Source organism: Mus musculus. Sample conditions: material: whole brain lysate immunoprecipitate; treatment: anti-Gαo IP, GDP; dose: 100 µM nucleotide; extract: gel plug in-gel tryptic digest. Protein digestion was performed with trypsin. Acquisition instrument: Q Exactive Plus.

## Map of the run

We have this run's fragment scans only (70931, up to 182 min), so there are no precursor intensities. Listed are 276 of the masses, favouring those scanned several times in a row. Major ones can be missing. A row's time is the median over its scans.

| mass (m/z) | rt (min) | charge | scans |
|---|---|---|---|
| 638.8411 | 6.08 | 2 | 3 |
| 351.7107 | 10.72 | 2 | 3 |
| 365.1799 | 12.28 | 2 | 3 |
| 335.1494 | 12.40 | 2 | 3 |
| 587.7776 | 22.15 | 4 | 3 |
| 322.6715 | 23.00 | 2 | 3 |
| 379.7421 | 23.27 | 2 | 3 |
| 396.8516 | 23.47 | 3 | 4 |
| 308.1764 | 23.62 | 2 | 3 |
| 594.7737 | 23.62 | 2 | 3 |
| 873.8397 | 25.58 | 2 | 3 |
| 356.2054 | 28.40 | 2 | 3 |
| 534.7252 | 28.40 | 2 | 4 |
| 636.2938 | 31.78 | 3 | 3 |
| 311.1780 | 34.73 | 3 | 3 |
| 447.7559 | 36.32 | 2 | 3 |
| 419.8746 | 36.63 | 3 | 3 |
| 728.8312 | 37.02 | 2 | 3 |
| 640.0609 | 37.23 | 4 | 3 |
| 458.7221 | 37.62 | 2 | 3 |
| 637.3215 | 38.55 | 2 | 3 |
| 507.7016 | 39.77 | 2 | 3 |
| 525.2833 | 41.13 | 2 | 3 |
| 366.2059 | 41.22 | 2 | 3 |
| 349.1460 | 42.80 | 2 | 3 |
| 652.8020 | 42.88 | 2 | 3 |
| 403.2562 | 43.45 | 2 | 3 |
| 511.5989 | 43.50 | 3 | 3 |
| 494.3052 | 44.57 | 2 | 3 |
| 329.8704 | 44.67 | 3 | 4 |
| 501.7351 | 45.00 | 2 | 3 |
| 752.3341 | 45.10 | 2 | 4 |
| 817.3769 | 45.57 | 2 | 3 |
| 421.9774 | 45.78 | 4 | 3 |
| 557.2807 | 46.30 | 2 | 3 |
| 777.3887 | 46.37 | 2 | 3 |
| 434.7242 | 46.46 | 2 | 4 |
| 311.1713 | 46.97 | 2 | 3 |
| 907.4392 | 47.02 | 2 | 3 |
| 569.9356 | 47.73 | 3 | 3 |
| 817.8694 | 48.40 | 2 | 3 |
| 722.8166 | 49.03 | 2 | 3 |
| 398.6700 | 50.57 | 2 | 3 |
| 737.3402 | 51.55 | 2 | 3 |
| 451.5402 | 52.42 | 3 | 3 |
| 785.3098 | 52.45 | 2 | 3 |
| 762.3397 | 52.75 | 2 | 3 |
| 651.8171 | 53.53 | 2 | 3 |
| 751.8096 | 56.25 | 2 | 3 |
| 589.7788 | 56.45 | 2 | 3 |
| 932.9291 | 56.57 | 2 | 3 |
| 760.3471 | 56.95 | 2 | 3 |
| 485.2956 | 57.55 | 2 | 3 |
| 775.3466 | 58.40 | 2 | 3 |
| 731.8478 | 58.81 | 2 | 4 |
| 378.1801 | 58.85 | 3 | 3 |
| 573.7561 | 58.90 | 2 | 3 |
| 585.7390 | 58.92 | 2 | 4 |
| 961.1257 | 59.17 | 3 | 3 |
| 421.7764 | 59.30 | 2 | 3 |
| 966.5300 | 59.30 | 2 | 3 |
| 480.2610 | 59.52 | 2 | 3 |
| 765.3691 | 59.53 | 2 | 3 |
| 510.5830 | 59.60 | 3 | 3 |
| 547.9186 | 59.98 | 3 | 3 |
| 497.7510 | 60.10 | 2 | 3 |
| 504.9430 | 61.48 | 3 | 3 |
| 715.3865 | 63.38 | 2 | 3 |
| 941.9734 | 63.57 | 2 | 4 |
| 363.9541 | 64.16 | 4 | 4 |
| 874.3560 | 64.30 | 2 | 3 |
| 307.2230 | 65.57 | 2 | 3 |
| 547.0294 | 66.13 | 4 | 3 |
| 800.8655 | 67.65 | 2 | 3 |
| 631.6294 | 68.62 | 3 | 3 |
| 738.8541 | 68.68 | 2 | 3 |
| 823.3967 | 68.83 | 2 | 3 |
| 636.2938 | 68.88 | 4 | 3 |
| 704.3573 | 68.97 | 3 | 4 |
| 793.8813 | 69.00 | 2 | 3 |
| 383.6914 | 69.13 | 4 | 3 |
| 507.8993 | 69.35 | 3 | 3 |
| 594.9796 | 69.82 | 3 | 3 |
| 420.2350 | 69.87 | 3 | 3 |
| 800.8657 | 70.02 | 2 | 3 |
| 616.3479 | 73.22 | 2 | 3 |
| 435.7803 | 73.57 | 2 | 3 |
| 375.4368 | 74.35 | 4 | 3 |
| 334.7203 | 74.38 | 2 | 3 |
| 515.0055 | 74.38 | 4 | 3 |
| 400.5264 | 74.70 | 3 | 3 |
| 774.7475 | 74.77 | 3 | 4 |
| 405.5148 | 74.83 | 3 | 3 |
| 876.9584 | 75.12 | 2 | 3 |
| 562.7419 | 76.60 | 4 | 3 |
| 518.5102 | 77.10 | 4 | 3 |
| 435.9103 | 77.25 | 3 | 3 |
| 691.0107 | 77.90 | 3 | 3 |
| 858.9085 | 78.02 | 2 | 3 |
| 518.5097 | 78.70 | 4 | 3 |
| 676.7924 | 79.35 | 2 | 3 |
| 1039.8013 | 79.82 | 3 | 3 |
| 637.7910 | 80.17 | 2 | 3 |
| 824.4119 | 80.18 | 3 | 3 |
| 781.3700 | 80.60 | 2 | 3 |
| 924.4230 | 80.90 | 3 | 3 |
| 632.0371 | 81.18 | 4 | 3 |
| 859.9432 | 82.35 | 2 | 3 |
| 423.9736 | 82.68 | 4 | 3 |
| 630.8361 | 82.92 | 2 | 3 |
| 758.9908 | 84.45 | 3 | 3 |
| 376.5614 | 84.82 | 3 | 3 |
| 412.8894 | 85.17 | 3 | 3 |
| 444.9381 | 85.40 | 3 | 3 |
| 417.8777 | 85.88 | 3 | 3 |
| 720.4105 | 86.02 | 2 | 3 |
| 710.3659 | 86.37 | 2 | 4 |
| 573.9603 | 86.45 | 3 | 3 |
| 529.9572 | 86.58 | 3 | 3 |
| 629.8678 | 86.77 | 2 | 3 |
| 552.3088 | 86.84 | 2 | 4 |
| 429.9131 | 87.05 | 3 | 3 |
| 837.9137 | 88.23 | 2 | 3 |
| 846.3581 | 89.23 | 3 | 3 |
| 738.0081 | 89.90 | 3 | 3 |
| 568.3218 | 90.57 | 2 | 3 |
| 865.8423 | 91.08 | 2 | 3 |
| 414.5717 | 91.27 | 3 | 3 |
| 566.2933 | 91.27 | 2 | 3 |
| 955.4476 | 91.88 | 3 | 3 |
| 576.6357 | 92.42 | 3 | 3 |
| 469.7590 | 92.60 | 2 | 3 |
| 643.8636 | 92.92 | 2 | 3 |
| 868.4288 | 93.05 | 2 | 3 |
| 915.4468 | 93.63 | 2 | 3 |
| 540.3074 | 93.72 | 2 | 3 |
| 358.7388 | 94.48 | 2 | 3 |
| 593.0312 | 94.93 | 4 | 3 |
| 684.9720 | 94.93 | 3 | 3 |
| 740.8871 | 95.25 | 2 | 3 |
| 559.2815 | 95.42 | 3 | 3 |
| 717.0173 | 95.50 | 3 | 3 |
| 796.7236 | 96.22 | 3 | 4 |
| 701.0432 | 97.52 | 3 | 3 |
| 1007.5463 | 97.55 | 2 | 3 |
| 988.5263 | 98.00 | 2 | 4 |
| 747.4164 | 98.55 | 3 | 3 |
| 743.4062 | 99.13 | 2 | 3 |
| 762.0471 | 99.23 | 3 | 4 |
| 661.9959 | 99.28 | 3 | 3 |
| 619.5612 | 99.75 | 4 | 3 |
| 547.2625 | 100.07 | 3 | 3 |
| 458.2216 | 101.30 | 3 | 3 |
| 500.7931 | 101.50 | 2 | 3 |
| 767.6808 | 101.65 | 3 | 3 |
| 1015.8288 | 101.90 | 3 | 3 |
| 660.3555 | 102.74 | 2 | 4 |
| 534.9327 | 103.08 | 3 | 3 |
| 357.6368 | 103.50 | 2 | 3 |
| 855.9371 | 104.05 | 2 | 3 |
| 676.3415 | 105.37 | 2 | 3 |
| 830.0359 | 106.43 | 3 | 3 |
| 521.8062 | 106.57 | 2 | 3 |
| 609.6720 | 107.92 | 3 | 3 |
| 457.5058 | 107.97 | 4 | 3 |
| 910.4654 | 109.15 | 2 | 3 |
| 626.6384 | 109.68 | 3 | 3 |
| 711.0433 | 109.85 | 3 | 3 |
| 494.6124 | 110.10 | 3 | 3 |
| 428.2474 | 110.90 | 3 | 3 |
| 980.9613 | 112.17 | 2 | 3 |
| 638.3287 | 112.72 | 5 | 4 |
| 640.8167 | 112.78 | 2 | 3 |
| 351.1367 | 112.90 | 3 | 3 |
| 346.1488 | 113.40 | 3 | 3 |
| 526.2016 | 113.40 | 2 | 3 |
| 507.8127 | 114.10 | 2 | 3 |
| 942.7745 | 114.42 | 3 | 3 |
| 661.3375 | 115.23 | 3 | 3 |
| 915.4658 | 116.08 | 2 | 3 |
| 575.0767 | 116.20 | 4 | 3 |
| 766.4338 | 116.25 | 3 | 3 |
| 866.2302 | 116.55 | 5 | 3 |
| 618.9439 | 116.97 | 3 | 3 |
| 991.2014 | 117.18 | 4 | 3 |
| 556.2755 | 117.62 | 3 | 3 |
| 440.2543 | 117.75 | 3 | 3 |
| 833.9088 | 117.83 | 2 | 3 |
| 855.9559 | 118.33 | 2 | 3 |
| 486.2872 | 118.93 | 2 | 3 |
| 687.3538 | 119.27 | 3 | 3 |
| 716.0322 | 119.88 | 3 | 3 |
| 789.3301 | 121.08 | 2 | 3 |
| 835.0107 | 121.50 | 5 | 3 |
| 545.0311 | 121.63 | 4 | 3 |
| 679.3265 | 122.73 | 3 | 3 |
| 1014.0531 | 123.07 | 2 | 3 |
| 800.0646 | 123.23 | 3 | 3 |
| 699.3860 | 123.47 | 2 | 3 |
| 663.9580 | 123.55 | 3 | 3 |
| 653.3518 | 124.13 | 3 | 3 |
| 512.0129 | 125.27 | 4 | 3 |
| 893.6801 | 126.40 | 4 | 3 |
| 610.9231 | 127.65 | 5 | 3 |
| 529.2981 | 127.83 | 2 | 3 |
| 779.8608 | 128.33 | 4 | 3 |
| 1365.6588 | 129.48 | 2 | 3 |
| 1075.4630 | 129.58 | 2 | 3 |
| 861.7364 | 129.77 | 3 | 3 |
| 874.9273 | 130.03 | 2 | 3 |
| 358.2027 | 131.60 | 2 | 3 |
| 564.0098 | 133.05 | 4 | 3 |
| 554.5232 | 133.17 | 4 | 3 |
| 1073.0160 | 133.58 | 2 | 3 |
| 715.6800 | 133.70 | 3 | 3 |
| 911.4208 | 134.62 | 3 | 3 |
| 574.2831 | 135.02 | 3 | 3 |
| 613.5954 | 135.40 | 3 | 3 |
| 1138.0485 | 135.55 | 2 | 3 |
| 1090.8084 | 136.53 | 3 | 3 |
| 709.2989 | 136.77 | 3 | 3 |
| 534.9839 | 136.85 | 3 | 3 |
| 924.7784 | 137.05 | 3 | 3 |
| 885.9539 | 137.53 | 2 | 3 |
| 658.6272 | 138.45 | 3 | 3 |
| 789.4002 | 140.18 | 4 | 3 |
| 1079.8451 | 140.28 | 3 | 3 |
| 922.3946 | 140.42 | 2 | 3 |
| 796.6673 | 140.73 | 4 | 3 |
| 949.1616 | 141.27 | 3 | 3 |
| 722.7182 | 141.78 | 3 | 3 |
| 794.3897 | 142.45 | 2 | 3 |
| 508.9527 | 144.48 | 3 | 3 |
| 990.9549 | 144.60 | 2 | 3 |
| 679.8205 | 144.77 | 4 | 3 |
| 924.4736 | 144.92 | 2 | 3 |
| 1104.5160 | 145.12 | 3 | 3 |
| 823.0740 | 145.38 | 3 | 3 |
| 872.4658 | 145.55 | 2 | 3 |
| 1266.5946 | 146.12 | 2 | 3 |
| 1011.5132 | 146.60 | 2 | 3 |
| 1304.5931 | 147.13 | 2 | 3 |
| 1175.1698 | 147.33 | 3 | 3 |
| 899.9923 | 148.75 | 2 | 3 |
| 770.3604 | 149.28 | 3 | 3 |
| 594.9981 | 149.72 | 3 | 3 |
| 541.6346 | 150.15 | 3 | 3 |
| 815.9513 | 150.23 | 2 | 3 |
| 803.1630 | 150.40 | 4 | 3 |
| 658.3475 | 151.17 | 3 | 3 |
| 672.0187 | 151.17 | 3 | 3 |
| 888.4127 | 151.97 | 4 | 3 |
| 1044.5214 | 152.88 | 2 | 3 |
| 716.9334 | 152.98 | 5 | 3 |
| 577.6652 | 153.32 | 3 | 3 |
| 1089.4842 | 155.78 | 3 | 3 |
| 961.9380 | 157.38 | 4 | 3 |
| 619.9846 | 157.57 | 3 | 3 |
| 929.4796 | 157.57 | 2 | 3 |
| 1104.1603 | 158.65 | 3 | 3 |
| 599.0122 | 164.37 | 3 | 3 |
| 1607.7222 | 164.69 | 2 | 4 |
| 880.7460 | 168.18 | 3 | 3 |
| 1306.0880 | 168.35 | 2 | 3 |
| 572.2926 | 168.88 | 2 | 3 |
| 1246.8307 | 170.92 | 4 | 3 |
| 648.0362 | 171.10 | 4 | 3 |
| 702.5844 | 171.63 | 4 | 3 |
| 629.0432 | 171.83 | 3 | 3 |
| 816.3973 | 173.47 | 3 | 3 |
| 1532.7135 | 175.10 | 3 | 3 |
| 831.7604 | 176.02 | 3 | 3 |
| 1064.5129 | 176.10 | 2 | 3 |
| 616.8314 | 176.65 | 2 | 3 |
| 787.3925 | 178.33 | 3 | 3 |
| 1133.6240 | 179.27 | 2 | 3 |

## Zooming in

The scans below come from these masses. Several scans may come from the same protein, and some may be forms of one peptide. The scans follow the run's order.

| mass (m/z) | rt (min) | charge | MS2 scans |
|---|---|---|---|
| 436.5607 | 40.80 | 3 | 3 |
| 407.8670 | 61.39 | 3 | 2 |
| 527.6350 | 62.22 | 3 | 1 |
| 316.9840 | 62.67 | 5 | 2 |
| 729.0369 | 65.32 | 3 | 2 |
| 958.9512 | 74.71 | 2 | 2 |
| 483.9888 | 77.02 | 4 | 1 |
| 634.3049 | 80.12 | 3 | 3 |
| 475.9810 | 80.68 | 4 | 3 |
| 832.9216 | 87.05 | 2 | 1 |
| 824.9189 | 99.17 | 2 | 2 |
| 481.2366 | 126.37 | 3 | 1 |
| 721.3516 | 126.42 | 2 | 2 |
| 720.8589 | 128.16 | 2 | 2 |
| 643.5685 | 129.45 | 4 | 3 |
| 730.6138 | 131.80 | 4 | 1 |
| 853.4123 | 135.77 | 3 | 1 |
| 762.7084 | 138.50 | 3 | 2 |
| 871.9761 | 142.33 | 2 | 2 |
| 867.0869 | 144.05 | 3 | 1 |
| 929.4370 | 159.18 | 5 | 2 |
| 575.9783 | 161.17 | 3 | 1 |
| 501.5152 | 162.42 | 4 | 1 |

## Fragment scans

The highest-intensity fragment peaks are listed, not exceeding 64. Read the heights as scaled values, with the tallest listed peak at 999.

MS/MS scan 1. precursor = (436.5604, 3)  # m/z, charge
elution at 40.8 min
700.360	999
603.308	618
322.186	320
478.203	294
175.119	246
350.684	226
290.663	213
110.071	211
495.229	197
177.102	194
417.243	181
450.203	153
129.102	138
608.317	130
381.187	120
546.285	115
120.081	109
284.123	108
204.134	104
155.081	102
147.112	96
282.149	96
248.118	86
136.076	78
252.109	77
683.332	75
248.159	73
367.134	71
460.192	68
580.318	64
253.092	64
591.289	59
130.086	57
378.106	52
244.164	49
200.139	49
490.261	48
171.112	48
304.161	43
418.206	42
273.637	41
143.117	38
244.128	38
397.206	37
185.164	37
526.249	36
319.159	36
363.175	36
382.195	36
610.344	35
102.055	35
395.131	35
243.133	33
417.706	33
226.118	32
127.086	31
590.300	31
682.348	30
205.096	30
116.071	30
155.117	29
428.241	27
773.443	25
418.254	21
Peak assignments: 175.12 [y1 +R], 304.16 [y2 +E], 417.24 [y3 +L], 546.29 [y4 +E], 603.31 [y5 +G], 700.36 [y6 +P], 350.68 [y6^2], 244.13 [b2 +KD], 381.19 [b3 +H], 495.23 [b4 +N], 248.12 [b4^2], 608.32 [b5 +I], 682.35 [y6-H2O], 683.33 [y6-NH3], 226.12 [b2-H2O], 363.18 [b3-H2O], 478.20 [b4-NH3], 591.29 [b5-NH3], 580.32 [a5], 127.09 [internal PG-CO], 155.08 [internal PG], 243.13 [internal EL], 252.11 [internal HN], 253.09 [internal DH], 284.12 [internal PGE], 367.13 [internal DHN], 397.21 [internal IPGE], 526.25 [internal PGELE], 102.06 [imm(E)], 110.07 [imm(H)]
Likeliest peptide: KDHNIPGELER
Assignment confidence: secure

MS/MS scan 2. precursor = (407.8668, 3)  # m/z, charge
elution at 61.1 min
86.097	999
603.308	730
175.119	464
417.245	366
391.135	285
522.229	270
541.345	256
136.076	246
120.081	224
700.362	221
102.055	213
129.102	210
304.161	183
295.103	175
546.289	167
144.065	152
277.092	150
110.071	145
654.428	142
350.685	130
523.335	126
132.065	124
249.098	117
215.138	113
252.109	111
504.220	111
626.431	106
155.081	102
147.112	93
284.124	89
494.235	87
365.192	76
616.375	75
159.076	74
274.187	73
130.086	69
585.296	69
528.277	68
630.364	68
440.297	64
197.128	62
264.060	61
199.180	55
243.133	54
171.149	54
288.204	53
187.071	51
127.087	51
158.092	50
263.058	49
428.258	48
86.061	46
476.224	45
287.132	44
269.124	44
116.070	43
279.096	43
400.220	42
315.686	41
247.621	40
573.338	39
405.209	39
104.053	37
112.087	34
Relative to scan 1, this peptide measures about 86.08 Da lighter. Recurring here: scan 1's y1, y2, y3, y4, y5, y6 and y6^2. Moved by the same mass: that scan's b3 to 295.10 (b2 here), b5 to 522.23 (b4 here).
Peak assignments: 175.12 [y1 +R], 304.16 [y2 +E], 417.25 [y3 +L], 546.29 [y4 +E], 603.31 [y5 +G], 700.36 [y6 +P], 350.69 [y6^2], 295.10 [b2 +[Acetyl]-DH], 522.23 [b4 +NI], 158.09 [y1-NH3], 287.13 [y2-NH3], 400.22 [y3-NH3], 528.28 [y4-H2O], 585.30 [y5-H2O], 277.09 [b2-H2O], 391.14 [b3-H2O], 504.22 [b4-H2O], 494.24 [a4], 127.09 [internal PG-CO], 155.08 [internal PG], 159.08 [internal GE-CO], 187.07 [internal GE], 215.14 [internal EL-CO], 243.13 [internal EL], 252.11 [internal HN], 284.12 [internal PGE], 365.19 [internal HNI], 86.10 [imm(L/I)], 102.06 [imm(E)], 110.07 [imm(H)], 112.09 [imm(R-NH3)]
Likeliest peptide: [Acetyl]-DHNIPGELER
Assignment confidence: probable

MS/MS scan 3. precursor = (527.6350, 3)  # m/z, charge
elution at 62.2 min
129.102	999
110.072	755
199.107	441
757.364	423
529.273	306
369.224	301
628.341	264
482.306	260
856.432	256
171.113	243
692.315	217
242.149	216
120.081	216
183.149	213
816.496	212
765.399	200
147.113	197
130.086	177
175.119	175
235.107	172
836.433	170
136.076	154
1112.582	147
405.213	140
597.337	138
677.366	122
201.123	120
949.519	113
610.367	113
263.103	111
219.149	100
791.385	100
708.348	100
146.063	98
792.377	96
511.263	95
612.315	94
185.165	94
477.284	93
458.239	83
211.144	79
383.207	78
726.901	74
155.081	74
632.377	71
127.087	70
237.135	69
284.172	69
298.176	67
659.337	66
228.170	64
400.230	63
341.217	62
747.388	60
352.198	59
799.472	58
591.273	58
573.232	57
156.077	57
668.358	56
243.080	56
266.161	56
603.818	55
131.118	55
Peak assignments: 147.11 [y1 +K], 284.17 [y2 +H], 458.24 [y4 +SS], 529.27 [y5 +A], 628.34 [y6 +V], 765.40 [y7 +H], 383.21 [y7^2], 836.43 [y8 +A], 949.52 [y9 +L], 1112.58 [y10 +Y], 677.37 [y12^2 +IQ], 726.90 [y13^2 +V], 228.17 [b2 +KV], 632.38 [b5 +IQY], 816.50 [b7 +LA], 477.28 [b8^2 +H], 129.10 [y1-H2O], 130.09 [y1-NH3], 266.16 [y2-H2O], 511.26 [y5-H2O], 747.39 [y7-H2O], 612.32 [y11-NH3^2], 668.36 [y12-H2O^2], 211.14 [b2-NH3], 799.47 [b7-NH3], 597.34 [b11-NH3^2], 341.22 [internal VIQ], 405.21 [internal IQY], 110.07 [imm(H)], 136.08 [imm(Y)]
Likeliest peptide: KVIQYLAHVASSHK
Assignment confidence: secure

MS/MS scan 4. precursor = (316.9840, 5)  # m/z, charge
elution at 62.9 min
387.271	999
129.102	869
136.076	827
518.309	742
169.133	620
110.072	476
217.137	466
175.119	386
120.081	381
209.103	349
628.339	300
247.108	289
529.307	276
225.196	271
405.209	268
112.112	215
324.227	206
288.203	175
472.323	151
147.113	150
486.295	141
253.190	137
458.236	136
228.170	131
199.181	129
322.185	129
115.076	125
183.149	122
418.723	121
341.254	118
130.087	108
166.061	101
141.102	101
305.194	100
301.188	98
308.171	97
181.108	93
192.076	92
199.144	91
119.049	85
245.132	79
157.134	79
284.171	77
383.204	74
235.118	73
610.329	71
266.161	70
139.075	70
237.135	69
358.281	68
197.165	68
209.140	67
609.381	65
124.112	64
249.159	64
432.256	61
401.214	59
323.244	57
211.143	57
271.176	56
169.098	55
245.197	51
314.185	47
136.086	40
Same neutral mass as scan 3, in a different charge state. The peaks in common include that scan's b2, y1, y2, y4, y6 and y7^2.
Peak assignments: 147.11 [y1 +K], 284.17 [y2 +H], 458.24 [y4 +SS], 628.34 [y6 +VA], 383.20 [y7^2 +H], 418.72 [y8^2 +A], 228.17 [b2 +KV], 341.25 [b3 +I], 129.10 [y1-H2O], 130.09 [y1-NH3], 266.16 [y2-H2O], 610.33 [y6-H2O], 211.14 [b2-NH3], 323.24 [b3-H2O], 324.23 [b3-NH3], 308.17 [internal AHV], 322.19 [internal LAH], 110.07 [imm(H)], 136.08 [imm(Y)]
Likeliest peptide: KVIQYLAHVASSHK
Assignment confidence: secure

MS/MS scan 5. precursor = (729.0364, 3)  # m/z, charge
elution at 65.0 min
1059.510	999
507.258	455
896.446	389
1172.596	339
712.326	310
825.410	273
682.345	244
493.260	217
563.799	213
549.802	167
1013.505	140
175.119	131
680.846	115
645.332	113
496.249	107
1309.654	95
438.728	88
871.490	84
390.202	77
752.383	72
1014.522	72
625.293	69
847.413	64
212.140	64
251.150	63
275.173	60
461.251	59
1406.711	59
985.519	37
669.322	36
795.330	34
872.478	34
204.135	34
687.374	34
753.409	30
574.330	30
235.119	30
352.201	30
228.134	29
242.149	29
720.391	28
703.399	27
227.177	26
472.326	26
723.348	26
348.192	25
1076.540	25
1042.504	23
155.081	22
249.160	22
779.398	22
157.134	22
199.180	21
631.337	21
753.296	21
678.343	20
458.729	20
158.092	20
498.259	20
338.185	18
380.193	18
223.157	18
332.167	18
Peak assignments: 175.12 [y1 +R], 338.19 [y2 +Y], 496.25 [y4 +SA], 625.29 [y5 +E], 712.33 [y6 +S], 825.41 [y7 +I], 896.45 [y8 +A], 1059.51 [y9 +Y], 1172.60 [y10 +I], 1309.65 [y11 +H], 1406.71 [y12 +P], 752.38 [y13^2 +P], 682.35 [b5], 779.40 [b6 +P], 390.20 [b6^2], 438.73 [b7^2 +P], 1013.51 [b8 +H], 507.26 [b8^2], 563.80 [b9^2 +I], 645.33 [b10^2 +Y], 680.85 [b11^2 +A], 158.09 [y1-NH3], 985.52 [a8], 223.16 [internal HI-CO], 235.12 [internal PH], 251.15 [internal HI], 348.19 [internal IYA]
Likeliest peptide: KRHEMPPHIYAISESAYR
Assignment confidence: secure

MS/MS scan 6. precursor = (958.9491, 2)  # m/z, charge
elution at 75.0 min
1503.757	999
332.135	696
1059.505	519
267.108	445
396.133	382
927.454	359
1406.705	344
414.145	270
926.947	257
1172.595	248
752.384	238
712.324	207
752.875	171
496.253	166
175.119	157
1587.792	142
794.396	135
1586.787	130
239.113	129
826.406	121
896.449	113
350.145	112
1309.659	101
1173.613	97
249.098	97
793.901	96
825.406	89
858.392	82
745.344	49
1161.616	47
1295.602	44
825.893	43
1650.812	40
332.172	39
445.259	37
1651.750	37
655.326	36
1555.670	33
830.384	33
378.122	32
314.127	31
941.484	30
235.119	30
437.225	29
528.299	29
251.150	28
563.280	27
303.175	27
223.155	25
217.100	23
Against scan 5, this peptide measures about 268.20 Da lighter. The peaks in common include scan 5's y6, y7, y8, y9, y10, y11, y12 and y13^2. Moved by the same mass: scan 5's b5 to 414.15 (b3 here).
Peak assignments: 175.12 [y1 +R], 496.25 [y4 +SAY], 712.32 [y6 +SE], 825.41 [y7 +I], 896.45 [y8 +A], 1059.51 [y9 +Y], 1172.60 [y10 +I], 1309.66 [y11 +H], 655.33 [y11^2], 1406.71 [y12 +P], 1503.76 [y13 +P], 752.38 [y13^2], 1650.81 [y14 +M[Oxidation]], 825.89 [y14^2], 267.11 [b2 +HE], 414.15 [b3 +M[Oxidation]], 858.39 [b7], 1586.79 [y14-CH4SO], 793.90 [y14-CH4SO^2], 249.10 [b2-H2O], 350.15 [b3-CH4SO], 396.13 [b3-H2O], 794.40 [b7-CH4SO], 239.11 [a2], 926.95 [precursor-CH4SO^2], 223.16 [internal HI-CO], 235.12 [internal PH], 251.15 [internal HI], 332.17 [internal PPH], 445.26 [internal PPHI], 927.45 [precursor-CH4SO^2 13C], 1587.79 [y14-CH4SO 13C]
Likeliest peptide: HEM[Oxidation]PPHIYAISESAYR
Assignment confidence: secure

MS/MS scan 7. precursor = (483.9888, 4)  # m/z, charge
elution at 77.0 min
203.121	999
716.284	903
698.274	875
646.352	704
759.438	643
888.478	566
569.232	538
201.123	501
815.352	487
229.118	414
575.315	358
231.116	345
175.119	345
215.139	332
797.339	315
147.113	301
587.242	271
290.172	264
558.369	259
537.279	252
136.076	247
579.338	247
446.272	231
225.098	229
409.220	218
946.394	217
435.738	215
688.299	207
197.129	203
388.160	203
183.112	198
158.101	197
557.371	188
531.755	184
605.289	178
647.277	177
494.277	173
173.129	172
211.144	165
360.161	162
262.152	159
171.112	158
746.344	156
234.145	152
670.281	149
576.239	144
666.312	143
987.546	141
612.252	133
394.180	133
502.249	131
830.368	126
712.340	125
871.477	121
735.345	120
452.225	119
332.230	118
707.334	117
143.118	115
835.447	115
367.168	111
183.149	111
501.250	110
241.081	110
Peak assignments: 147.11 [y1 +K], 332.23 [y3 +GK], 446.27 [y4 +N], 575.32 [y5 +E], 646.35 [y6 +A], 759.44 [y7 +L], 888.48 [y8 +E], 987.55 [y9 +V], 494.28 [y9^2], 587.24 [b5], 716.28 [b6 +E], 815.35 [b7 +V], 946.39 [b8 +M], 435.74 [y8-H2O^2], 241.08 [b2-H2O], 569.23 [b5-H2O], 698.27 [b6-H2O], 797.34 [b7-H2O], 201.12 [internal EV-CO], 203.12 [internal VM-CO], 229.12 [internal EV], 231.12 [internal VM], 360.16 [internal EVM]
Likeliest peptide: EERGDEVMVELAENGKK
Assignment confidence: secure

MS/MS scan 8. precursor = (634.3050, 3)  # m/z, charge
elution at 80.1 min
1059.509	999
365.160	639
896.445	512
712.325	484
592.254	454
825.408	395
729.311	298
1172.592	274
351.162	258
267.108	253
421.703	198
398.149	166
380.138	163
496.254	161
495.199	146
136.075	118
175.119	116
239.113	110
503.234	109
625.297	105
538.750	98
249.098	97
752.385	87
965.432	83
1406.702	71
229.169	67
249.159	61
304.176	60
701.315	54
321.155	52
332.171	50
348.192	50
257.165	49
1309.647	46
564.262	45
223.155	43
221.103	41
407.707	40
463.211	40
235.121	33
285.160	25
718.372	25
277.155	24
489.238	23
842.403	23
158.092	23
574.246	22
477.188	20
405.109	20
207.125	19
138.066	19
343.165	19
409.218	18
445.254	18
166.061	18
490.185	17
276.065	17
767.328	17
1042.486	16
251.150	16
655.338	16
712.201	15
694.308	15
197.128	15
Against scan 6, the neutral mass is about 15.99 Da lighter. Shared peaks include that scan's y6, y7, y8, y9, y10, y11, y12 and y13^2. Shifted by that mass: scan 6's b3 to 398.15, b7 to 842.40.
Peak assignments: 175.12 [y1 +R], 409.22 [y3 +AY], 496.25 [y4 +S], 625.30 [y5 +E], 712.33 [y6 +S], 825.41 [y7 +I], 896.45 [y8 +A], 1059.51 [y9 +Y], 1172.59 [y10 +I], 1309.65 [y11 +H], 1406.70 [y12 +P], 752.39 [y13^2 +P], 267.11 [b2 +HE], 398.15 [b3 +M], 495.20 [b4 +P], 592.25 [b5 +P], 729.31 [b6 +H], 365.16 [b6^2], 842.40 [b7 +I], 421.70 [b7^2], 503.23 [b8^2 +Y], 538.75 [b9^2 +A], 158.09 [y1-NH3], 321.16 [y2-NH3], 694.31 [y6-H2O], 1042.49 [y9-NH3], 249.10 [b2-H2O], 380.14 [b3-H2O], 477.19 [b4-H2O], 574.25 [b5-H2O], 239.11 [a2], 564.26 [a5], 701.32 [a6], 207.13 [internal PH-CO], 223.16 [internal HI-CO], 235.12 [internal PH], 249.16 [internal IY-CO], 251.15 [internal HI], 277.16 [internal IY], 332.17 [internal PPH], 348.19 [internal IYA], 445.25 [internal PPHI], 463.21 [internal MPPH], 136.08 [imm(Y)]
Likeliest peptide: HEMPPHIYAISESAYR
Assignment confidence: secure

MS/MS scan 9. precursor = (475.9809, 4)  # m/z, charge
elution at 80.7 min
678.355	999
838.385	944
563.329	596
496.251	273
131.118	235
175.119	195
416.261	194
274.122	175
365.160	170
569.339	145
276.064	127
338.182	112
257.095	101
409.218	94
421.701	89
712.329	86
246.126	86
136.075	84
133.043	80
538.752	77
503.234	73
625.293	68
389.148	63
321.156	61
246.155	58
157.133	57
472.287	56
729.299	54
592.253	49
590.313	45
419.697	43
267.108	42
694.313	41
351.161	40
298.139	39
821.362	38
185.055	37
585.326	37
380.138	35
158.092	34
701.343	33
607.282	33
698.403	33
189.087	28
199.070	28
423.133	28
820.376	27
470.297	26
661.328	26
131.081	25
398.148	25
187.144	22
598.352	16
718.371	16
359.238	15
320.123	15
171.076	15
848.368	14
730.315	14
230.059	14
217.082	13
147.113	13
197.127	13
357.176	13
The same neutral mass as scan 8, in a different charge state. Shared peaks include scan 8's b7^2, b8^2, b9^2, y1, y3, y4, y5 and y6.
Peak assignments: 175.12 [y1 +R], 338.18 [y2 +Y], 409.22 [y3 +A], 496.25 [y4 +S], 625.29 [y5 +E], 712.33 [y6 +S], 267.11 [b2 +HE], 398.15 [b3 +M], 592.25 [b5 +PP], 365.16 [b6^2 +H], 421.70 [b7^2 +I], 503.23 [b8^2 +Y], 538.75 [b9^2 +A], 158.09 [y1-NH3], 321.16 [y2-NH3], 607.28 [y5-H2O], 694.31 [y6-H2O], 380.14 [b3-H2O], 136.08 [imm(Y)]
Likeliest peptide: HEMPPHIYAISESAYR
Assignment confidence: secure

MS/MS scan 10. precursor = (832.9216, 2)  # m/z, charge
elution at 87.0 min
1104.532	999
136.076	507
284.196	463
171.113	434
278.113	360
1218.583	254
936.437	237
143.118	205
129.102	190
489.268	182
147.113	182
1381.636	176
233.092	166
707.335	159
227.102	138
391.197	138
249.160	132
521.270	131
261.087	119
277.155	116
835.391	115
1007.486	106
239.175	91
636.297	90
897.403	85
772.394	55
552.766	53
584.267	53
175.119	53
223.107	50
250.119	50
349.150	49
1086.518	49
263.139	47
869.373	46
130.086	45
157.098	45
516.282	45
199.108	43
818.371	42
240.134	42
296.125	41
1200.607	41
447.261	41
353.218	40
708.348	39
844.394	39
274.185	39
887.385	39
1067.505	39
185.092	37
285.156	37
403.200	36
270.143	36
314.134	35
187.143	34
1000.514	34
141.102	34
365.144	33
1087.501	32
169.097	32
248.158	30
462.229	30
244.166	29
Peak assignments: 147.11 [y1 +K], 521.27 [y4 +W[Oxidation]TA], 636.30 [y5 +D], 707.34 [y6 +A], 835.39 [y7 +Q], 936.44 [y8 +T], 1007.49 [y9 +A], 1104.53 [y10 +P], 552.77 [y10^2], 1218.58 [y11 +N], 1381.64 [y12 +Y], 171.11 [b2 +AV], 284.20 [b3 +I], 447.26 [b4 +Y], 129.10 [y1-H2O], 130.09 [y1-NH3], 818.37 [y7-NH3], 1086.52 [y10-H2O], 1087.50 [y10-NH3], 143.12 [a2], 141.10 [internal PA-CO], 169.10 [internal PA], 249.16 [internal IY-CO], 250.12 [internal YN-CO], 270.14 [internal PAT], 277.16 [internal IY], 278.11 [internal YN], 391.20 [internal IYN], 584.27 [internal PATQAD], 136.08 [imm(Y)]
Likeliest peptide: AVIYNPATQADW[Oxidation]TAK
Assignment confidence: favoured

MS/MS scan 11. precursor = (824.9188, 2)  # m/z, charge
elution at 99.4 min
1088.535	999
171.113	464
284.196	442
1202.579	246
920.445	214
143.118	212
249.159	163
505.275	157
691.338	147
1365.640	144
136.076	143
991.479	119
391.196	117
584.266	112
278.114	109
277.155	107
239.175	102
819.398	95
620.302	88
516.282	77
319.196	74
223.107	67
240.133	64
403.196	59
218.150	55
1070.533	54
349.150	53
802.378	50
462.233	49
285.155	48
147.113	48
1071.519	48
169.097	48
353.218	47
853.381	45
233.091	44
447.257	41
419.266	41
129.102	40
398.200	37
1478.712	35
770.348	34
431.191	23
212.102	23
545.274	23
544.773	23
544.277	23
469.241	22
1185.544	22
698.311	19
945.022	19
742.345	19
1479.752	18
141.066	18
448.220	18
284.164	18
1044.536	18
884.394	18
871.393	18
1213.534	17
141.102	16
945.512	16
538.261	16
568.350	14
Peak assignments: 147.11 [y1 +K], 218.15 [y2 +A], 319.20 [y3 +T], 505.28 [y4 +W], 620.30 [y5 +D], 691.34 [y6 +A], 819.40 [y7 +Q], 920.45 [y8 +T], 991.48 [y9 +A], 1088.54 [y10 +P], 544.77 [y10^2], 1202.58 [y11 +N], 1365.64 [y12 +Y], 1478.71 [y13 +I], 171.11 [b2 +AV], 284.20 [b3 +I], 447.26 [b4 +Y], 129.10 [y1-H2O], 802.38 [y7-NH3], 1070.53 [y10-H2O], 1185.54 [y11-NH3], 544.28 [b5-NH3], 143.12 [a2], 419.27 [a4], 141.10 [internal PA-CO], 169.10 [internal PA], 212.10 [internal NP], 249.16 [internal IY-CO], 277.16 [internal IY], 278.11 [internal YN], 391.20 [internal IYN], 398.20 [internal PATQ], 469.24 [internal PATQA], 584.27 [internal PATQAD], 136.08 [imm(Y)], 545.27 [y10^2 13C]
Likeliest peptide: AVIYNPATQADWTAK
Assignment confidence: secure

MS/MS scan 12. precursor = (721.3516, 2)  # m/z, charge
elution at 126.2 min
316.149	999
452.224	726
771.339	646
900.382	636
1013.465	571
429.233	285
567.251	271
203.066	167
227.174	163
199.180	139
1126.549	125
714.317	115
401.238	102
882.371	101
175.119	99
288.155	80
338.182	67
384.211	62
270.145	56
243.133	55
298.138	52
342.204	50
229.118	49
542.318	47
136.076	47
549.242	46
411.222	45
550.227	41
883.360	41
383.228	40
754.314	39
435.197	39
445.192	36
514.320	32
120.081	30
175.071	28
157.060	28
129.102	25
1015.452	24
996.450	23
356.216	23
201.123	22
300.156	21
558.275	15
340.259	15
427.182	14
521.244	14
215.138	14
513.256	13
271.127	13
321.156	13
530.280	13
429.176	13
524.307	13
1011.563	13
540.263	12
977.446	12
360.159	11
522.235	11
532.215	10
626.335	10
Peak assignments: 175.12 [y1 +R], 338.18 [y2 +Y], 452.22 [y3 +N], 567.25 [y4 +N[Deamidated]], 714.32 [y5 +F], 771.34 [y6 +G], 900.38 [y7 +E], 1013.47 [y8 +L], 1126.55 [y9 +L], 203.07 [b2 +SD], 316.15 [b3 +L], 429.23 [b4 +L], 542.32 [b5 +L], 321.16 [y2-NH3], 435.20 [y3-NH3], 549.24 [y4-H2O], 550.23 [y4-NH3], 754.31 [y6-NH3], 882.37 [y7-H2O], 883.36 [y7-NH3], 298.14 [b3-H2O], 411.22 [b4-H2O], 524.31 [b5-H2O], 175.07 [a2], 288.16 [a3], 401.24 [a4], 514.32 [a5], 199.18 [internal LL-CO], 201.12 [internal DL-CO], 215.14 [internal LE-CO], 227.17 [internal LL], 229.12 [internal DL], 243.13 [internal LE], 300.16 [internal LEG], 340.26 [internal LLL], 342.20 [internal DLL], 356.22 [internal LLE], 120.08 [imm(F)], 136.08 [imm(Y)]
Likeliest peptide: SDLLLEGFN[Deamidated]NYR
Assignment confidence: secure

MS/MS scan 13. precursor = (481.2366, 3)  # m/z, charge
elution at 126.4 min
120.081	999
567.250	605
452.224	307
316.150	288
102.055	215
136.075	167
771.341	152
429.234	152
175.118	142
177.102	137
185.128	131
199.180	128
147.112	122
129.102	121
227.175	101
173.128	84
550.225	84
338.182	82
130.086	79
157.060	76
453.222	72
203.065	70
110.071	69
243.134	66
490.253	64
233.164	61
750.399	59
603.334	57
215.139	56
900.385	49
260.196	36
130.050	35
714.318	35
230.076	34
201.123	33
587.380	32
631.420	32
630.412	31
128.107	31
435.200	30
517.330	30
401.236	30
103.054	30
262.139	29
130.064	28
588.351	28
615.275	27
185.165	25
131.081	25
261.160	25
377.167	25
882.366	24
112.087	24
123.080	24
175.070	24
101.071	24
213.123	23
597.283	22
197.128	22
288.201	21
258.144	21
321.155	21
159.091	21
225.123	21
Same neutral mass as scan 12, at another charge and at about the same time. Recurring here: scan 12's b4, y1, y2, y3, y4, y5, y6 and y7.
Peak assignments: 175.12 [y1 +R], 338.18 [y2 +Y], 452.22 [y3 +N], 567.25 [y4 +N[Deamidated]], 714.32 [y5 +F], 771.34 [y6 +G], 900.39 [y7 +E], 203.07 [b2 +SD], 316.15 [b3 +L], 429.23 [b4 +L], 321.16 [y2-NH3], 435.20 [y3-NH3], 550.23 [y4-NH3], 882.37 [y7-H2O], 175.07 [a2], 401.24 [a4], 199.18 [internal LL-CO], 215.14 [internal LE-CO], 225.12 [internal LE-H2O], 227.18 [internal LL], 230.08 [internal N[Deamidated]N], 243.13 [internal LE], 102.06 [imm(E)], 112.09 [imm(R-NH3)], 120.08 [imm(F)], 136.08 [imm(Y)]
Likeliest peptide: SDLLLEGFN[Deamidated]NYR
Assignment confidence: secure

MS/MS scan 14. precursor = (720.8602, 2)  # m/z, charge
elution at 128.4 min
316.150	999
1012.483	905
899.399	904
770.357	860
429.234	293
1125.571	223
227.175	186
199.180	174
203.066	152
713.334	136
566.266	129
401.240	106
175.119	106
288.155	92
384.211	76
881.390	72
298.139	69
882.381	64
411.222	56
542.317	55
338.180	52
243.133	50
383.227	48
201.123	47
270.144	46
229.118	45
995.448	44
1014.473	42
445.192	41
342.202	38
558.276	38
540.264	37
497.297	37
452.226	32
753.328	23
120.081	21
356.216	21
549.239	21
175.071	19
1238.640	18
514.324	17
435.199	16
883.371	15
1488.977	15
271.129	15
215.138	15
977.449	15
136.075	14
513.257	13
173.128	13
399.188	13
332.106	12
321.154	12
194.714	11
Against scan 13, this peptide measures about 0.98 Da lighter. The peaks in common include scan 13's b2, b3, b4, y1, y2 and y3. Moved by the same mass: scan 13's y4 to 566.27, y5 to 713.33, y6 to 770.36, y7 to 899.40.
Peak assignments: 175.12 [y1 +R], 338.18 [y2 +Y], 452.23 [y3 +N], 566.27 [y4 +N], 713.33 [y5 +F], 770.36 [y6 +G], 899.40 [y7 +E], 1012.48 [y8 +L], 1125.57 [y9 +L], 1238.64 [y10 +L], 203.07 [b2 +SD], 316.15 [b3 +L], 429.23 [b4 +L], 542.32 [b5 +L], 321.15 [y2-NH3], 435.20 [y3-NH3], 549.24 [y4-NH3], 753.33 [y6-NH3], 881.39 [y7-H2O], 995.45 [y8-NH3], 298.14 [b3-H2O], 411.22 [b4-H2O], 175.07 [a2], 288.16 [a3], 401.24 [a4], 514.32 [a5], 199.18 [internal LL-CO], 201.12 [internal DL-CO], 215.14 [internal LE-CO], 227.18 [internal LL], 229.12 [internal DL], 243.13 [internal LE], 342.20 [internal DLL], 356.22 [internal LLE], 120.08 [imm(F)], 136.08 [imm(Y)]
Likeliest peptide: SDLLLEGFNNYR
Assignment confidence: secure

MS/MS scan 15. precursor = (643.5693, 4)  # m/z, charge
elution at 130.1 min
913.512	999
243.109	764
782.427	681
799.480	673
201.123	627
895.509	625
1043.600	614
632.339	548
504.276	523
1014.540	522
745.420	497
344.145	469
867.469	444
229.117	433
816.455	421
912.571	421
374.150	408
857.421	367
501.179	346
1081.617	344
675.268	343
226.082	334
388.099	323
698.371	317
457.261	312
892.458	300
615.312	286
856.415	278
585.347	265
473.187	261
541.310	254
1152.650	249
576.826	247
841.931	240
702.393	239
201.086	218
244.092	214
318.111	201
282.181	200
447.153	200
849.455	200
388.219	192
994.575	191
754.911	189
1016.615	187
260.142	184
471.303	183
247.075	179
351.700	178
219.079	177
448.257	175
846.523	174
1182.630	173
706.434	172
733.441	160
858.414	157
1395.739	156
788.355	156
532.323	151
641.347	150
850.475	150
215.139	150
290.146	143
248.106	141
Peak assignments: 290.15 [y2 +DR], 782.43 [y6], 895.51 [y7 +L], 448.26 [y7^2], 994.58 [y8 +V], 1081.62 [y9 +S], 541.31 [y9^2], 1152.65 [y10 +A], 576.83 [y10^2], 641.35 [y11^2 +E], 1395.74 [y12 +N], 698.37 [y12^2], 754.91 [y13^2 +L], 841.93 [y14^2 +C[Propionamide]], 892.46 [y15^2 +T], 229.12 [b2 +VE], 344.15 [b3 +D], 675.27 [b6 +MAE], 788.36 [b7 +L], 632.34 [y11-H2O^2], 201.12 [a2], 318.11 [internal DMA], 447.15 [internal EDMA]
Likeliest peptide: VEDMAELTC[Propionamide]LNEASVLHNLKDR
Assignment confidence: probable

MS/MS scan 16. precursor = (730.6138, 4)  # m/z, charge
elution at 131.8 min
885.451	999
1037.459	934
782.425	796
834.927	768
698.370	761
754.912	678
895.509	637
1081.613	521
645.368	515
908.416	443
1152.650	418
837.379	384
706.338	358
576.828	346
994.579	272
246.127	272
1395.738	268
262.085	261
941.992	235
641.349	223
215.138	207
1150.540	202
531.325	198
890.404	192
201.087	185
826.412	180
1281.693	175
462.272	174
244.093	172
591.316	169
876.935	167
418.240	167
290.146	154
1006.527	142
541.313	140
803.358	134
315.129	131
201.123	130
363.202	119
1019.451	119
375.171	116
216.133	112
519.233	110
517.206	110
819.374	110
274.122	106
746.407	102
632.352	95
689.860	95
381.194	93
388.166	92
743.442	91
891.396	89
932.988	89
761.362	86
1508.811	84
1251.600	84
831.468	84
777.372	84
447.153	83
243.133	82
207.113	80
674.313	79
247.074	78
Against scan 15, this peptide measures about 348.18 Da heavier. The peaks in common include that scan's y9, y9^2, y10, y10^2, y11^2, y12, y12^2 and y13^2.
Peak assignments: 290.15 [y2 +DR], 418.24 [y3 +K], 531.33 [y4 +L], 645.37 [y5 +N], 782.43 [y6 +H], 895.51 [y7 +L], 994.58 [y8 +V], 1081.61 [y9 +S], 541.31 [y9^2], 1152.65 [y10 +A], 576.83 [y10^2], 1281.69 [y11 +E], 641.35 [y11^2], 1395.74 [y12 +N], 698.37 [y12^2], 1508.81 [y13 +L], 754.91 [y13^2], 834.93 [y14^2 +C[Carbamidomethyl]], 885.45 [y15^2 +T], 941.99 [y16^2 +L], 363.20 [b3 +FSK], 462.27 [b4 +V], 591.32 [b5 +E], 706.34 [b6 +D], 837.38 [b7 +M], 908.42 [b8 +A], 1037.46 [b9 +E], 519.23 [b9^2], 1150.54 [b10 +L], 1251.60 [b11 +T], 689.86 [y12-NH3^2], 826.41 [y14-NH3^2], 876.94 [y15-NH3^2], 932.99 [y16-H2O^2], 819.37 [b7-H2O], 890.40 [b8-H2O], 891.40 [b8-NH3], 1019.45 [b9-H2O], 207.11 [a2], 201.09 [internal AE], 215.14 [internal LT], 216.13 [internal SK], 243.13 [internal EL], 244.09 [internal NE], 246.13 [internal C[Carbamidomethyl]L-CO], 247.07 [internal DM], 262.09 [internal TC[Carbamidomethyl]], 274.12 [internal C[Carbamidomethyl]L], 315.13 [internal NEA], 375.17 [internal LTC[Carbamidomethyl]], 388.17 [internal C[Carbamidomethyl]LN], 447.15 [internal EDMA], 517.21 [internal C[Carbamidomethyl]LNE]
Likeliest peptide: FSKVEDMAELTC[Carbamidomethyl]LNEASVLHNLKDR
Assignment confidence: secure

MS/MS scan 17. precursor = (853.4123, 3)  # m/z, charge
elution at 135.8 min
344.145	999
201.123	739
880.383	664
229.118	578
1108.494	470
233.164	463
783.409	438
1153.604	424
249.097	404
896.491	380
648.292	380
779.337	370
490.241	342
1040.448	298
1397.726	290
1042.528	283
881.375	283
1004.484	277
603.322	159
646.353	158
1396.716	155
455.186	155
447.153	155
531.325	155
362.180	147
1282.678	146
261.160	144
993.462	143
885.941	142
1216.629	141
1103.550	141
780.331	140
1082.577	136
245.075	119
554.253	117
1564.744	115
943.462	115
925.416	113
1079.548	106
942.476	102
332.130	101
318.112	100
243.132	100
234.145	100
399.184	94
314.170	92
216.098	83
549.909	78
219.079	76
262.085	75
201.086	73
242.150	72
Compared with scan 15, the neutral mass is about 13.03 Da lighter. The peaks in common include scan 15's b2 and b3. Shifted by that mass, divided by the ion's charge: that scan's y15^2 to 885.94.
Peak assignments: 531.33 [y4], 646.35 [y5 +N[Deamidated]], 783.41 [y6 +H], 896.49 [y7 +L], 1282.68 [y11], 1396.72 [y12 +N], 885.94 [y15^2 +TC[Carbamidomethyl]L], 942.48 [y16^2 +L], 1042.53 [y18^2 +AE], 229.12 [b2 +VE], 344.15 [b3 +D], 201.12 [a2], 314.17 [internal AEL], 318.11 [internal DMA], 332.13 [internal MAE], 447.15 [internal EDMA]
Likeliest peptide: VEDMAELTC[Carbamidomethyl]LNEASVLHN[Deamidated]LKDR
Assignment confidence: secure

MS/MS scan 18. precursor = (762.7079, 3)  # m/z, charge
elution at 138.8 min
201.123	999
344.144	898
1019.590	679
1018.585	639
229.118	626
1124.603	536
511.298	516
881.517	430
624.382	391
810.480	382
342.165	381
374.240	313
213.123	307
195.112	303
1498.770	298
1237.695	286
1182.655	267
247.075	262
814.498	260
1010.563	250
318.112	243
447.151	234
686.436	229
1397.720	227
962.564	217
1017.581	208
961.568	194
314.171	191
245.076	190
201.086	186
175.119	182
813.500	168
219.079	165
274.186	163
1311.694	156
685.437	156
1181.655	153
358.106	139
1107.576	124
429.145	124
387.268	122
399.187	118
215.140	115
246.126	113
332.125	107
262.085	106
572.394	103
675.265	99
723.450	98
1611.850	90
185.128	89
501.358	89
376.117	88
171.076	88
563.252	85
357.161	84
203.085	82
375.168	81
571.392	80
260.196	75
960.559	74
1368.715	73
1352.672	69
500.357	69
Compared with scan 17, this peptide measures about 272.11 Da lighter. Recurring here: scan 17's b2 and b3. Shifted by that mass: scan 17's y5 to 374.24 (y3 here), y6 to 511.30 (y4 here), y7 to 624.38 (y5 here), y11 to 1010.56 (y9 here), y12 to 1124.60 (y10 here).
Peak assignments: 260.20 [y2 +LK], 374.24 [y3 +N], 511.30 [y4 +H], 624.38 [y5 +L], 723.45 [y6 +V], 810.48 [y7 +S], 881.52 [y8 +A], 1010.56 [y9 +E], 1124.60 [y10 +N], 1237.70 [y11 +L], 1397.72 [y12 +C[Carbamidomethyl]], 1498.77 [y13 +T], 1611.85 [y14 +L], 229.12 [b2 +VE], 344.14 [b3 +D], 675.27 [b6 +MAE], 1107.58 [y10-NH3], 201.12 [a2], 201.09 [internal AE], 203.09 [internal MA], 215.14 [internal LT], 219.08 [internal DM-CO], 245.08 [internal ED], 247.08 [internal DM], 262.09 [internal TC[Carbamidomethyl]], 314.17 [internal AEL], 318.11 [internal DMA], 332.13 [internal MAE], 357.16 [internal LTC[Carbamidomethyl]-H2O], 358.11 [internal EDM-H2O], 375.17 [internal LTC[Carbamidomethyl]], 376.12 [internal EDM], 447.15 [internal EDMA]
Likeliest peptide: VEDMAELTC[Carbamidomethyl]LNEASVLHNLK
Assignment confidence: secure

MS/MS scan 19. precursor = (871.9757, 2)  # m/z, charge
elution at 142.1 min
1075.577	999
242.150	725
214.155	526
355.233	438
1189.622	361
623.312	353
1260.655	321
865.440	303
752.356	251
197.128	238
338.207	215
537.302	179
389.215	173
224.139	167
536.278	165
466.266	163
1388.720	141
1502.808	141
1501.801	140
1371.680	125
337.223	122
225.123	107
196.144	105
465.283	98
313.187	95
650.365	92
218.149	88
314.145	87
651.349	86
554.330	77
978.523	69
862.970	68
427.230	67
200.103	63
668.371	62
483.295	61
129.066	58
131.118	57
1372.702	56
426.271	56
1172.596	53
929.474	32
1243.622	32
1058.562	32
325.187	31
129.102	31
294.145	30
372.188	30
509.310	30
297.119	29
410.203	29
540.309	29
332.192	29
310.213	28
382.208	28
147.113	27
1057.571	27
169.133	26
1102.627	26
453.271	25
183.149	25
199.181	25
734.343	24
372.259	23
Peak assignments: 147.11 [y1 +K], 218.15 [y2 +A], 332.19 [y3 +N], 389.22 [y4 +G], 536.28 [y5 +F], 623.31 [y6 +S], 752.36 [y7 +E], 865.44 [y8 +L], 978.52 [y9 +I], 1075.58 [y10 +P], 1189.62 [y11 +N], 1260.66 [y12 +A], 1388.72 [y13 +Q], 1501.80 [y14 +L], 242.15 [b2 +QL], 355.23 [b3 +L], 483.30 [b4 +Q], 554.33 [b5 +A], 668.37 [b6 +N], 129.10 [y1-H2O], 372.19 [y4-NH3], 734.34 [y7-H2O], 1057.57 [y10-H2O], 1172.60 [y11-NH3], 1243.62 [y12-NH3], 1371.68 [y13-NH3], 224.14 [b2-H2O], 225.12 [b2-NH3], 337.22 [b3-H2O], 338.21 [b3-NH3], 465.28 [b4-H2O], 466.27 [b4-NH3], 537.30 [b5-NH3], 650.37 [b6-H2O], 651.35 [b6-NH3], 1102.63 [b10-H2O], 214.16 [a2], 862.97 [precursor-H2O^2], 200.10 [internal QA], 313.19 [internal LQA], 314.15 [internal QAN], 325.19 [internal NPI], 426.27 [internal LLQA], 427.23 [internal LQAN], 453.27 [internal PILE], 1502.81 [y14 13C]
Likeliest peptide: QLLQANPILESFGNAK
Assignment confidence: secure

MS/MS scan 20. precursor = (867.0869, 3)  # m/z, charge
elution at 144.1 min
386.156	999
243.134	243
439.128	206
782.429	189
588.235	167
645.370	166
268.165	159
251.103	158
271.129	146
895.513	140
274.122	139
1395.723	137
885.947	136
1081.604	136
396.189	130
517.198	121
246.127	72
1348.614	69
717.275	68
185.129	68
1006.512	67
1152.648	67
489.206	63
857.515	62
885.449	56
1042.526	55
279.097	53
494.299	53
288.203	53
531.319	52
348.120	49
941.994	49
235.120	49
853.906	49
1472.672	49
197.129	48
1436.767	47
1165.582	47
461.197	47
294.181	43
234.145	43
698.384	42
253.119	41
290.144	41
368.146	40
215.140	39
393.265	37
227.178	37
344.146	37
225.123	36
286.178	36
Compared with scan 15, this peptide measures about 27.99 Da heavier. Shared peaks include that scan's y2, y6, y7, y9, y10, y12 and y12^2.
Peak assignments: 290.14 [y2 +DR], 531.32 [y4 +LK], 645.37 [y5 +N], 782.43 [y6 +H], 895.51 [y7 +L], 1081.60 [y9 +SV], 1152.65 [y10 +A], 1395.72 [y12 +NE], 698.38 [y12^2], 885.45 [y15^2 +TC[Carbamidomethyl]L], 941.99 [y16^2 +L], 1006.51 [y17^2 +E], 271.13 [b2 +[Acetyl]-VE], 386.16 [b3 +D], 517.20 [b4 +M], 588.24 [b5 +A], 717.28 [b6 +E], 253.12 [b2-H2O], 368.15 [b3-H2O], 243.13 [a2], 197.13 [internal LT-H2O], 215.14 [internal LT], 246.13 [internal C[Carbamidomethyl]L-CO], 274.12 [internal C[Carbamidomethyl]L]
Likeliest peptide: [Acetyl]-VEDMAELTC[Carbamidomethyl]LNEASVLHNLKDR
Assignment confidence: probable

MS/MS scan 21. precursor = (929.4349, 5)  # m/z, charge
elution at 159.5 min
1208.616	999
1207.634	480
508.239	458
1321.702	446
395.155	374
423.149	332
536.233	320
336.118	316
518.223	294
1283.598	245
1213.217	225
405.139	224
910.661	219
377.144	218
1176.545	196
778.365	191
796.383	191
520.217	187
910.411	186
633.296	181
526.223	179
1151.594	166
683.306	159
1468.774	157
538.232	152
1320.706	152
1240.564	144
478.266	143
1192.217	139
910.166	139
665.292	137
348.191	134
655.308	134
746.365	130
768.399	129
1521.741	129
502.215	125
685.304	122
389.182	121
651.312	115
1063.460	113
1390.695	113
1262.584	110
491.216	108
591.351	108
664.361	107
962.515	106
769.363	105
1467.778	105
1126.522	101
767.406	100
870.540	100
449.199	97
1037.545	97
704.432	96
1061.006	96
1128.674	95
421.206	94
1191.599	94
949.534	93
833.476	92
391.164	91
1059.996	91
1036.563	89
Peak assignments: 478.27 [y4], 591.35 [y5 +L], 704.43 [y6 +I], 833.48 [y7 +E], 962.52 [y8 +E], 1390.70 [y12], 1521.74 [y13 +M], 1060.00 [y18^2], 1240.56 [y21^2 +ETM], 1213.22 [y31^3], 348.19 [b3 +FLS], 683.31 [b6 +N[Deamidated]GY], 796.38 [b7 +I], 665.29 [b6-H2O], 778.37 [b7-H2O], 655.31 [a6]
Likeliest peptide: FLSN[Deamidated]GYIPIPGQQDKDNFQETMEAM[Oxidation]HIMGFSHEEILSMLK
Assignment confidence: uncertain
Also possible: FLSN[Deamidated]GYIPIPGQQDKDNFQETMEAMHIM[Oxidation]GFSHEEILSMLK (outside chance); FLSN[Deamidated]GYIPIPGQQDKDNFQETM[Oxidation]EAMHIMGFSHEEILSMLK (outside chance)
Localization is not certain.

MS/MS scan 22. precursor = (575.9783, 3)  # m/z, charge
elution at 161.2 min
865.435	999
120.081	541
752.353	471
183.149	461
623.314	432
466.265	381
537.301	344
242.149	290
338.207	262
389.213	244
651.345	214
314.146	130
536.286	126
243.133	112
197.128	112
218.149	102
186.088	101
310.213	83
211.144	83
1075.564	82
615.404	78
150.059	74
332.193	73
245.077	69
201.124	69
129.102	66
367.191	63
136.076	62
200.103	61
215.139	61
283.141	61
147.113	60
Against scan 19, this peptide measures about 17.02 Da lighter. Recurring here: that scan's y2, y3, y4, y5, y6, y7, y8 and y10. Shifted by that mass: that scan's b3 to 338.21, b4 to 466.27, b5 to 537.30, b6 to 651.35.
Peak assignments: 147.11 [y1 +K], 218.15 [y2 +A], 332.19 [y3 +N], 389.21 [y4 +G], 536.29 [y5 +F], 623.31 [y6 +S], 752.35 [y7 +E], 865.44 [y8 +L], 1075.56 [y10 +PI], 338.21 [b3 +[Gln->pyro-Glu]-QLL], 466.27 [b4 +Q], 537.30 [b5 +A], 651.35 [b6 +N], 129.10 [y1-H2O], 201.12 [y2-NH3], 197.13 [a2], 310.21 [a3], 183.15 [internal PI-CO], 186.09 [internal AN], 200.10 [internal QA], 211.14 [internal PI], 215.14 [internal LE-CO], 242.15 [internal LQ], 243.13 [internal LE], 283.14 [internal ANP], 314.15 [internal QAN], 120.08 [imm(F)]
Likeliest peptide: [Gln->pyro-Glu]-QLLQANPILESFGNAK
Assignment confidence: secure

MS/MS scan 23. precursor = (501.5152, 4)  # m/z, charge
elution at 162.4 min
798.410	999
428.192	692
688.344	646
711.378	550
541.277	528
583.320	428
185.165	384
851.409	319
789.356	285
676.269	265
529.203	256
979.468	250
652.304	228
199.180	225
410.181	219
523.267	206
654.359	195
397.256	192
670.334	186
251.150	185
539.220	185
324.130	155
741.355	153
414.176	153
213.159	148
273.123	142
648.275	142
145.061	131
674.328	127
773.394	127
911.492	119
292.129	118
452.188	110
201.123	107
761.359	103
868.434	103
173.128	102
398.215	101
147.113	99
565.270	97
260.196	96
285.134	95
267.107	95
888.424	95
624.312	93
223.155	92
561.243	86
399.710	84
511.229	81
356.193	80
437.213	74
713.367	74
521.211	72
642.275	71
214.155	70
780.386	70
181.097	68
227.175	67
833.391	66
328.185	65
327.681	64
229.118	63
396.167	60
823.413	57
Peak assignments: 147.11 [y1 +K], 260.20 [y2 +L], 397.26 [y3 +H], 583.32 [y5 +GE], 654.36 [y6 +A], 327.68 [y6^2], 711.38 [y7 +G], 356.19 [y7^2], 798.41 [y8 +S], 399.71 [y8^2], 911.49 [y9 +L], 428.19 [b3 +[Acetyl]-TFH], 541.28 [b4 +I], 688.34 [b5 +F], 851.41 [b6 +Y], 979.47 [b7 +Q], 273.12 [b2-H2O], 410.18 [b3-H2O], 523.27 [b4-H2O], 670.33 [b5-H2O], 833.39 [b6-H2O], 823.41 [a6], 145.06 [internal SG], 173.13 [internal LS-CO], 199.18 [internal LL-CO], 201.12 [internal LS], 223.16 [internal HI-CO], 227.18 [internal LL], 251.15 [internal HI], 267.11 [internal EH], 285.13 [internal FH], 292.13 [internal YQ], 324.13 [internal GEH], 437.21 [internal GEHL]
Likeliest peptide: [Acetyl]-TFHIFYQLLSGAGEHLK
Assignment confidence: probable

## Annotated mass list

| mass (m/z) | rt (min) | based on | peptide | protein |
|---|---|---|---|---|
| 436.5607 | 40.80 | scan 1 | KDHNIPGELER | Myh10 |
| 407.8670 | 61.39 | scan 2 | [Acetyl]-DHNIPGELER | Myh10 |
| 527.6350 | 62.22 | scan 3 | KVIQYLAHVASSHK | Myh10 (or a close relative) |
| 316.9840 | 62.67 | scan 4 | KVIQYLAHVASSHK | Myh10 (or a close relative) |
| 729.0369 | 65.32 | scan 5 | KRHEMPPHIYAISESAYR | Myh10 |
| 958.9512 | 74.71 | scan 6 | HEM[Oxidation]PPHIYAISESAYR | Myh10 |
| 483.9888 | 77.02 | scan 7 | EERGDEVMVELAENGKK | Myh10 |
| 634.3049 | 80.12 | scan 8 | HEMPPHIYAISESAYR | Myh10 |
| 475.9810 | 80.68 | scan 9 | HEMPPHIYAISESAYR | Myh10 |
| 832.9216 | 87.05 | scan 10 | AVIYNPATQADW[Oxidation]TAK (uncertain) | Myh10, if the peptide is right |
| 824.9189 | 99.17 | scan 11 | AVIYNPATQADWTAK | Myh10 |
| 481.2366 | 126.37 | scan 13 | SDLLLEGFN[Deamidated]NYR | Myh10 |
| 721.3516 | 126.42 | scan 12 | SDLLLEGFN[Deamidated]NYR | Myh10 |
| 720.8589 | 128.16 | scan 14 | SDLLLEGFNNYR | Myh10 |
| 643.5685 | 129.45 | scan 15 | VEDMAELTC[Propionamide]LNEASVLHNLKDR | Myh10 |
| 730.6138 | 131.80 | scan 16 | FSKVEDMAELTC[Carbamidomethyl]LNEASVLHNLKDR | Myh10 |
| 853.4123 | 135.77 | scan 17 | VEDMAELTC[Carbamidomethyl]LNEASVLHN[Deamidated]LKDR | Myh10 |
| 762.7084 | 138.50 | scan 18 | VEDMAELTC[Carbamidomethyl]LNEASVLHNLK | Myh10 (or a close relative) |
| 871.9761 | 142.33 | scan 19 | QLLQANPILESFGNAK | Myh10 |
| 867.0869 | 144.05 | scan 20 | [Acetyl]-VEDMAELTC[Carbamidomethyl]LNEASVLHNLKDR | Myh10 |
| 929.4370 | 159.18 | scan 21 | FLSN[Deamidated]GYIPIPGQQDKDNFQETMEAM[Oxidation]HIMGFSHEEILSMLK (site uncertain) | Myh10 |
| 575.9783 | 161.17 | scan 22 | [Gln->pyro-Glu]-QLLQANPILESFGNAK | Myh10 |
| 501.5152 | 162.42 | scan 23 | [Acetyl]-TFHIFYQLLSGAGEHLK | Myh10 |

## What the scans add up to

- Scans 1, 2, 3, 4, 5, 6, 7, 8, 9, 11, 12, 13, 14, 15, 16, 17, 18, 19, 20, 21, 22 and 23: 14 peptides of Myosin-10 (Myh10, Q61879). These scans cover residues 19-33, 52-68, 84-108, 146-163, 190-203, 206-232 and 280-348 of its 1976 residues. 2 of the peptides could also come from a close relative. Scan 10 may belong here too.